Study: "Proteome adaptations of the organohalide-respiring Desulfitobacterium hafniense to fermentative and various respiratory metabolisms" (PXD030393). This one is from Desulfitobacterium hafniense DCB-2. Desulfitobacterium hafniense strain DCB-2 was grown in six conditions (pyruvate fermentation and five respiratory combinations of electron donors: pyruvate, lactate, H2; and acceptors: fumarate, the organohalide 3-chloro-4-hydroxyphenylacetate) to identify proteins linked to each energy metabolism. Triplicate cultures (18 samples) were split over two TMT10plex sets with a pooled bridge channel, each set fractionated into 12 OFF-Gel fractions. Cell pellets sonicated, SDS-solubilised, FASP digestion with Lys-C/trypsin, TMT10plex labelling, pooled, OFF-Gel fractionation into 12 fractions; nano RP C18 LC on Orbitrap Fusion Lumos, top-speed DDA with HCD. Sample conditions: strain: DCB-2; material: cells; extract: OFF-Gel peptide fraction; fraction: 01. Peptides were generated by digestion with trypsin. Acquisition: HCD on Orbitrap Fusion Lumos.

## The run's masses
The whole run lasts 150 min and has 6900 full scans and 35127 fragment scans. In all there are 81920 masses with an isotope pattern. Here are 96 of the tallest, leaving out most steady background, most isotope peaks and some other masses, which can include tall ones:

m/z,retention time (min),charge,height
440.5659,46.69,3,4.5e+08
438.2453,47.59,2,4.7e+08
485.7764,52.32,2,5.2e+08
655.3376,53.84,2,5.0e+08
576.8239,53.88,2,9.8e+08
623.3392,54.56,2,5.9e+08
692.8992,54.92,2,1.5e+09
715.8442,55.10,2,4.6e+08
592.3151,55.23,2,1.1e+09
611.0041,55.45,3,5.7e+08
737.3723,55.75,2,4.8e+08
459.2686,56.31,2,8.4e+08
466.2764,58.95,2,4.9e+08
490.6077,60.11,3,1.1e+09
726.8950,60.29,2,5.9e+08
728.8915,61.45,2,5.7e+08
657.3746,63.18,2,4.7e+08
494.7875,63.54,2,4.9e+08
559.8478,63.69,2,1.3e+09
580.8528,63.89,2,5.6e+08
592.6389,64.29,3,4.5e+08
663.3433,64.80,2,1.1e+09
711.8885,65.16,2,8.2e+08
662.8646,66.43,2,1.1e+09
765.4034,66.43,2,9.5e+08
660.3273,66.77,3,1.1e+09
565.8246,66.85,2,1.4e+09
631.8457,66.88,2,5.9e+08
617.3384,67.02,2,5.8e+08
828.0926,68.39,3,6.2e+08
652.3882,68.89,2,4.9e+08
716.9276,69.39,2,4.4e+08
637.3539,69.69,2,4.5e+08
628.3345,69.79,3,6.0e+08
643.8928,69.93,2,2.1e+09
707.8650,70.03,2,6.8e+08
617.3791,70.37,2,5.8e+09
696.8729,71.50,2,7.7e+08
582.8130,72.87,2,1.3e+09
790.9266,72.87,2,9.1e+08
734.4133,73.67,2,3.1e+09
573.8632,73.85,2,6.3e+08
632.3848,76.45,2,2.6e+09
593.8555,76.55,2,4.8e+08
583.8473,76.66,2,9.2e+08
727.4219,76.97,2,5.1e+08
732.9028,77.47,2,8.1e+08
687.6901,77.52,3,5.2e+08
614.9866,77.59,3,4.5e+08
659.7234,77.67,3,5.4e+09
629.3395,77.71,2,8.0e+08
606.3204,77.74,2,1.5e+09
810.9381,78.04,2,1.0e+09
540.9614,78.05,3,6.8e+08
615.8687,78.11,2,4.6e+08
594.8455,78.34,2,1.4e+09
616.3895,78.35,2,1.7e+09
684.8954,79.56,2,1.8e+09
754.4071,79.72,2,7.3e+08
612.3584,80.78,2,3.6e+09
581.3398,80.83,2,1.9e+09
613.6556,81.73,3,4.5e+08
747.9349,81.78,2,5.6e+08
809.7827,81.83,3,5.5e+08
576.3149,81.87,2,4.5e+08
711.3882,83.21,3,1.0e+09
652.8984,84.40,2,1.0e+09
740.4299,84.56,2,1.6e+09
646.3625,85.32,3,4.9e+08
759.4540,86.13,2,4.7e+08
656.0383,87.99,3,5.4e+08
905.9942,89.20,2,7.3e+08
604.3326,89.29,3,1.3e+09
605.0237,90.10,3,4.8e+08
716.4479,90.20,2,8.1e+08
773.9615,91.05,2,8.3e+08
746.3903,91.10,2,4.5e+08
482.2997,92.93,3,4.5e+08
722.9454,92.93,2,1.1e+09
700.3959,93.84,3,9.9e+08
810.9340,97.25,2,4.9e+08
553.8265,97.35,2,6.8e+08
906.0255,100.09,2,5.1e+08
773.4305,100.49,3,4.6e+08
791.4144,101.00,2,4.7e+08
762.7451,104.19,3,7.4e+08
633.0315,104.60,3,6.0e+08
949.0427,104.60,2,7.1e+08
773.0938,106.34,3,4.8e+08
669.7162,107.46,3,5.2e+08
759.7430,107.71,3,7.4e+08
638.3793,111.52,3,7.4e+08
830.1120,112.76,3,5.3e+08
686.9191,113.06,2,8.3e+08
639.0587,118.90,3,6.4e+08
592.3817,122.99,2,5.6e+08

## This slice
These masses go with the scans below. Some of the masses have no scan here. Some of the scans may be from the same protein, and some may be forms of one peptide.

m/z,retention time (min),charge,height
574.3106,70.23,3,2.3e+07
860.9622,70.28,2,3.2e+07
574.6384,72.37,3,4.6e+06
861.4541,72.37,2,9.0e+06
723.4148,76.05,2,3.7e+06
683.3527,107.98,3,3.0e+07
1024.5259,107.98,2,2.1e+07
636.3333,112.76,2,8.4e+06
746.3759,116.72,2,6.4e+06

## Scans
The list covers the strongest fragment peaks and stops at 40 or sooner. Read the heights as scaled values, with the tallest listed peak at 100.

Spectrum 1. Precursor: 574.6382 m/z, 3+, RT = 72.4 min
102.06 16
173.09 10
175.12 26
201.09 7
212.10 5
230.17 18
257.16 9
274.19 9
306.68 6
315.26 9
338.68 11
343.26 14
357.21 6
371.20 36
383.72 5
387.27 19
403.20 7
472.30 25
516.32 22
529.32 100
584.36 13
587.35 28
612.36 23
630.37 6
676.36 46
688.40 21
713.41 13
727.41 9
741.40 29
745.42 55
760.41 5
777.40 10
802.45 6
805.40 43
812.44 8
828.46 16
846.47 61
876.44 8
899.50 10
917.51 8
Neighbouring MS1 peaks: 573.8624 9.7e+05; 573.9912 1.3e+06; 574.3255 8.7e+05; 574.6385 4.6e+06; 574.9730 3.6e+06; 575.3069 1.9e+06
First choice: [+229.1629]-IEGM[+15.9949]EATGTAQ[+0.9840]IVR 0.99
From: Elongation factor G (fusA, B8G1W3)
Peak labels: 175.12 = y1, 274.19 = y2, 387.27 = y3, 516.32 = y4, 587.35 = y5, 688.40 = y6, 745.42 = y7, 846.47 = y8, 917.51 = y9, 343.26 = b1, 472.30 = b2, 529.32 = b3, 676.36 = b4, 805.40 = b5, 876.44 = b6, 257.16 = y2-NH3, 727.41 = y7-H2O, 828.46 = y8-H2O, 899.50 = y9-H2O, 612.36 = b4-CH4SO, 741.40 = b5-CH4SO, 812.44 = b6-CH4SO, 315.26 = a1, 777.40 = a5, 173.09 = internal-AT, 201.09 = internal-EA, 102.06 = imm. E, 230.17 = tag ion

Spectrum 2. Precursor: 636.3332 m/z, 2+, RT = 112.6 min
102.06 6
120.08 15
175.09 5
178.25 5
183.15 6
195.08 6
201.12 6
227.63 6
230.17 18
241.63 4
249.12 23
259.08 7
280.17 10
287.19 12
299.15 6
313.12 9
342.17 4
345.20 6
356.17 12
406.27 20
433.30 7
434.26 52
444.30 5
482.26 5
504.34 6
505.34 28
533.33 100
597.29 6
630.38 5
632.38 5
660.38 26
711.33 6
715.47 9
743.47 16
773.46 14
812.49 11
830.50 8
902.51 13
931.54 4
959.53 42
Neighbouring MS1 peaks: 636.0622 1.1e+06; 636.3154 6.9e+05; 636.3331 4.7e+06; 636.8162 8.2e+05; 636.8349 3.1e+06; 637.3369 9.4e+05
First choice: [+229.1629]-GFVPLSEM[+15.9949]F 0.99
From: Elongation factor G (fusA, B8G1W3)
Peak labels: 313.12 = y2, 287.19 = b1, 434.26 = b2, 533.33 = b3, 630.38 = b4, 743.47 = b5, 830.50 = b6, 249.12 = y2-CH4SO, 812.49 = b6-H2O, 406.27 = a2, 505.34 = a3, 715.47 = a5, 201.12 = internal-LS, 102.06 = imm. E, 120.08 = imm. F, 230.17 = tag ion

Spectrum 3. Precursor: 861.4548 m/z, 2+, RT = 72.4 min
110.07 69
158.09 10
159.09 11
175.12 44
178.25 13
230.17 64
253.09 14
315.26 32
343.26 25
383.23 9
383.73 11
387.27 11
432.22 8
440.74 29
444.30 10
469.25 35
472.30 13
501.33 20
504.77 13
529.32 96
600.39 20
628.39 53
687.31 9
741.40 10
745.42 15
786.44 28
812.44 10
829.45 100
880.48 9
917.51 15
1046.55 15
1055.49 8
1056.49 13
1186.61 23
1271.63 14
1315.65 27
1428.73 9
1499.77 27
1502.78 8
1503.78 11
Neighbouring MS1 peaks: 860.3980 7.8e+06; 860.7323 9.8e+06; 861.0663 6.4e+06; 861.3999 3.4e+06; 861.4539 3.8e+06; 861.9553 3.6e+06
Same neutral mass as scan 1, at another charge and at about the same time. The peaks in common include scan 1's b1, b2, b3, y1, y3, y7 and y9.
First choice: [+229.1629]-IEGM[+15.9949]EATGTAQ[+0.9840]IVR 0.95
From: Elongation factor G (fusA, B8G1W3)
Peak labels: 175.12 = y1, 387.27 = y3, 745.42 = y7, 917.51 = y9, 1046.55 = y10, 343.26 = b1, 472.30 = b2, 529.32 = b3, 158.09 = y1-NH3, 1186.61 = y12-CH4SO, 1315.65 = y13-CH4SO, 741.40 = b5-CH4SO, 812.44 = b6-CH4SO, 1271.63 = b11-CH4SO, 315.26 = a1, 444.30 = a2, 501.33 = a3, 829.45 = p-CH4SO++, 230.17 = tag ion

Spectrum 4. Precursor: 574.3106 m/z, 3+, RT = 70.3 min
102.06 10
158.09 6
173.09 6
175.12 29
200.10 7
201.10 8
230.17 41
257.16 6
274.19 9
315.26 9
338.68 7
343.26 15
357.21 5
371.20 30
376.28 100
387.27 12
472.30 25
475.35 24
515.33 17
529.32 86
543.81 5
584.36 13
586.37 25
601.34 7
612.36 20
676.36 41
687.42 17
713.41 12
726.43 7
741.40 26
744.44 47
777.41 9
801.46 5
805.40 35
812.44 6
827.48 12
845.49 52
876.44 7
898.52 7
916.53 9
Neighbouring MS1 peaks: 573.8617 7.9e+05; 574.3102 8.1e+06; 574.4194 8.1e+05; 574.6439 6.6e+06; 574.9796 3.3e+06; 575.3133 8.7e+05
Against scan 1, the neutral mass is about 0.98 Da lighter. Recurring here: scan 1's b2, b3, b4, b5, b6, y1, y2 and y3. Moved by the same mass: that scan's y4 to 515.33, y5 to 586.37, y6 to 687.42, y7 to 744.44, y8 to 845.49.
First choice: [+229.1629]-IEGM[+15.9949]EATGTAQIVR 0.99
From: Elongation factor G (fusA, B8G1W3)
Peak labels: 175.12 = y1, 274.19 = y2, 387.27 = y3, 515.33 = y4, 586.37 = y5, 687.42 = y6, 744.44 = y7, 845.49 = y8, 916.53 = y9, 343.26 = b1, 472.30 = b2, 529.32 = b3, 676.36 = b4, 805.40 = b5, 876.44 = b6, 158.09 = y1-NH3, 257.16 = y2-NH3, 726.43 = y7-H2O, 827.48 = y8-H2O, 898.52 = y9-H2O, 612.36 = b4-CH4SO, 741.40 = b5-CH4SO, 812.44 = b6-CH4SO, 315.26 = a1, 777.41 = a5, 173.09 = internal-AT, 200.10 = internal-AQ, 102.06 = imm. E, 230.17 = tag ion

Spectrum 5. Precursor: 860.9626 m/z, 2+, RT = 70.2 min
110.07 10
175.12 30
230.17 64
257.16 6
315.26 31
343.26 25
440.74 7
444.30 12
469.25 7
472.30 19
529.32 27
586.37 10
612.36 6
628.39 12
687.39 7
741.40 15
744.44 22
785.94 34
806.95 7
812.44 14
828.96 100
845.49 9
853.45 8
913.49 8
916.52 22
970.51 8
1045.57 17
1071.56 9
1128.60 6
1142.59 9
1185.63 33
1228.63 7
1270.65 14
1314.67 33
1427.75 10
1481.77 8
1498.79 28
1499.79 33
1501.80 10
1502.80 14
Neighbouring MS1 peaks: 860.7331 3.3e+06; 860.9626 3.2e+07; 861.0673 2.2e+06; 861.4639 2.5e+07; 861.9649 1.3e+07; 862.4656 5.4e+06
Same neutral mass as scan 4, in a different charge state and at about the same time. Recurring here: scan 4's b1, b2, b3, y1, y5, y7, y8 and y9.
First choice: [+229.1629]-IEGM[+15.9949]EATGTAQIVR 0.99
From: Elongation factor G (fusA, B8G1W3)
Peak labels: 175.12 = y1, 586.37 = y5, 744.44 = y7, 845.49 = y8, 916.52 = y9, 1045.57 = y10, 343.26 = b1, 472.30 = b2, 529.32 = b3, 257.16 = y2-NH3, 1128.60 = y11-CH4SO, 1185.63 = y12-CH4SO, 1314.67 = y13-CH4SO, 612.36 = b4-CH4SO, 741.40 = b5-CH4SO, 812.44 = b6-CH4SO, 913.49 = b7-CH4SO, 970.51 = b8-CH4SO, 1071.56 = b9-CH4SO, 1142.59 = b10-CH4SO, 1270.65 = b11-CH4SO, 315.26 = a1, 444.30 = a2, 828.96 = p-CH4SO++, 230.17 = tag ion

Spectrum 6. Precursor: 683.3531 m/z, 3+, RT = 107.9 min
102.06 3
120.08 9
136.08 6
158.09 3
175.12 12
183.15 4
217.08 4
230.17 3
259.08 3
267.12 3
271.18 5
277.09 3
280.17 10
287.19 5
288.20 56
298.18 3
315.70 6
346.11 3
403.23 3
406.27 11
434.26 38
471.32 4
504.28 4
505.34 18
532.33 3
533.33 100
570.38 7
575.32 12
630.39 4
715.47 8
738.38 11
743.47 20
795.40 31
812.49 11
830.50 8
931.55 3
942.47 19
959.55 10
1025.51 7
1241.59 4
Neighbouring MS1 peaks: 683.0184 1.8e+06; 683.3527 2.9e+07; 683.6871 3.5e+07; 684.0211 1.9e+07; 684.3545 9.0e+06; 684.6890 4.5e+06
Against scan 2, this peptide measures about 776.39 Da heavier. Shared peaks include that scan's b1, b2, b3, b4, b5 and b6.
First choice: [+229.1629]-GFVPLSEM[+15.9949]FGYATDLR 0.99
From: Elongation factor G (fusA, B8G1W3)
Peak labels: 175.12 = y1, 288.20 = y2, 403.23 = y3, 504.28 = y4, 575.32 = y5, 738.38 = y6, 795.40 = y7, 942.47 = y8, 287.19 = b1, 434.26 = b2, 533.33 = b3, 630.39 = b4, 743.47 = b5, 830.50 = b6, 959.55 = b7, 158.09 = y1-NH3, 271.18 = y2-NH3, 1025.51 = y9-CH4SO, 1241.59 = y11-CH4SO, 812.49 = b6-H2O, 406.27 = a2, 505.34 = a3, 715.47 = a5, 931.55 = a7, 217.08 = internal-SE, 259.08 = internal-EM[+15.9949]-H2O, 277.09 = internal-EM[+15.9949], 280.17 = internal-PLS-H2O, 298.18 = internal-PLS, 102.06 = imm. E, 120.08 = imm. F, 136.08 = imm. Y, 230.17 = tag ion

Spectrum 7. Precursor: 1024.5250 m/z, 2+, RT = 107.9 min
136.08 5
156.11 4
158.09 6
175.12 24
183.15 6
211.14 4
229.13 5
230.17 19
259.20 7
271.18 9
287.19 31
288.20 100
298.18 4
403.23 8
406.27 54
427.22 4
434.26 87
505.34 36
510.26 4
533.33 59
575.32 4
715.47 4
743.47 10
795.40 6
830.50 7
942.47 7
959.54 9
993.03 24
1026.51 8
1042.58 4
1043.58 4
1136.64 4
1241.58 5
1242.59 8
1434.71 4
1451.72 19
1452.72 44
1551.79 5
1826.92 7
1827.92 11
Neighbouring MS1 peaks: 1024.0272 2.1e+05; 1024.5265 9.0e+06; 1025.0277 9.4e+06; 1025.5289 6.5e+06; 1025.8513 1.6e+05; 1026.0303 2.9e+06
The same neutral mass as scan 6, at another charge and at about the same time. Recurring here: that scan's b6, b7, y1, y2, y3, y5, y7 and y8.
First choice: [+229.1629]-GFVPLSEM[+15.9949]FGYATDLR 0.99
From: Elongation factor G (fusA, B8G1W3)
Peak labels: 175.12 = y1, 288.20 = y2, 403.23 = y3, 575.32 = y5, 795.40 = y7, 942.47 = y8, 287.19 = b1, 434.26 = b2, 533.33 = b3, 743.47 = b5, 830.50 = b6, 959.54 = b7, 158.09 = y1-NH3, 271.18 = y2-NH3, 1241.58 = y11-CH4SO, 1451.72 = y13-CH4SO, 1042.58 = b8-CH4SO, 259.20 = a1, 406.27 = a2, 505.34 = a3, 715.47 = a5, 183.15 = internal-PL-CO, 211.14 = internal-PL, 298.18 = internal-PLS, 427.22 = internal-PLSE, 136.08 = imm. Y, 230.17 = tag ion, 1043.58 = b8-CH4SO M+1, 1242.59 = y11-CH4SO M+1

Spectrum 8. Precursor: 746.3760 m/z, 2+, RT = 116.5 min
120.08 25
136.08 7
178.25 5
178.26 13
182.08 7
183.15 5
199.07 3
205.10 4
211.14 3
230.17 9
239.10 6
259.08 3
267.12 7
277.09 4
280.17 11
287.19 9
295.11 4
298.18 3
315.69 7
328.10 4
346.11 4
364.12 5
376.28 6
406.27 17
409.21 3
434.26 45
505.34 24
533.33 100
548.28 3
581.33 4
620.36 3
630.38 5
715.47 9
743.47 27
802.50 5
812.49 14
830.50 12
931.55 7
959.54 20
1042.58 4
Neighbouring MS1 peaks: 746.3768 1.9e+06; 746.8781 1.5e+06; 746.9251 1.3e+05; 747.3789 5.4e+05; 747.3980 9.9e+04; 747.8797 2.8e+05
Against scan 2, the neutral mass is about 220.09 Da heavier. The peaks in common include that scan's b1, b2, b3, b4, b5 and b6.
First choice: [+229.1629]-GFVPLSEM[+15.9949]FGY 0.99
From: Elongation factor G (fusA, B8G1W3)
Peak labels: 182.08 = y1, 239.10 = y2, 287.19 = b1, 434.26 = b2, 533.33 = b3, 630.38 = b4, 743.47 = b5, 830.50 = b6, 959.54 = b7, 812.49 = b6-H2O, 1042.58 = b8-CH4SO, 406.27 = a2, 505.34 = a3, 715.47 = a5, 802.50 = a6, 931.55 = a7, 183.15 = internal-PL-CO, 205.10 = internal-FG, 211.14 = internal-PL, 259.08 = internal-EM[+15.9949]-H2O, 267.12 = internal-M[+15.9949]F-CO, 277.09 = internal-EM[+15.9949], 280.17 = internal-PLS-H2O, 295.11 = internal-M[+15.9949]F, 298.18 = internal-PLS, 346.11 = internal-SEM[+15.9949]-H2O, 364.12 = internal-SEM[+15.9949], 120.08 = imm. F, 136.08 = imm. Y, 230.17 = tag ion

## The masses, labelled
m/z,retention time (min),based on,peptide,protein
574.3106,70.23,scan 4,[+229.1629]-IEGM[+15.9949]EATGTAQIVR,fusA
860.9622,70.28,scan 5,[+229.1629]-IEGM[+15.9949]EATGTAQIVR,fusA
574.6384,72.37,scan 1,[+229.1629]-IEGM[+15.9949]EATGTAQ[+0.9840]IVR,fusA
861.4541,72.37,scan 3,[+229.1629]-IEGM[+15.9949]EATGTAQ[+0.9840]IVR,fusA
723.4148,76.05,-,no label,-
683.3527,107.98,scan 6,[+229.1629]-GFVPLSEM[+15.9949]FGYATDLR,fusA
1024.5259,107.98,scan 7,[+229.1629]-GFVPLSEM[+15.9949]FGYATDLR,fusA
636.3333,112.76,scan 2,[+229.1629]-GFVPLSEM[+15.9949]F,fusA
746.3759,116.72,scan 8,[+229.1629]-GFVPLSEM[+15.9949]FGY,fusA

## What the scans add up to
- Scans 1, 2, 3, 4, 5, 6, 7 and 8: 4 peptides of Elongation factor G (fusA, B8G1W3). These scans cover residues 629-658 of its 692 residues.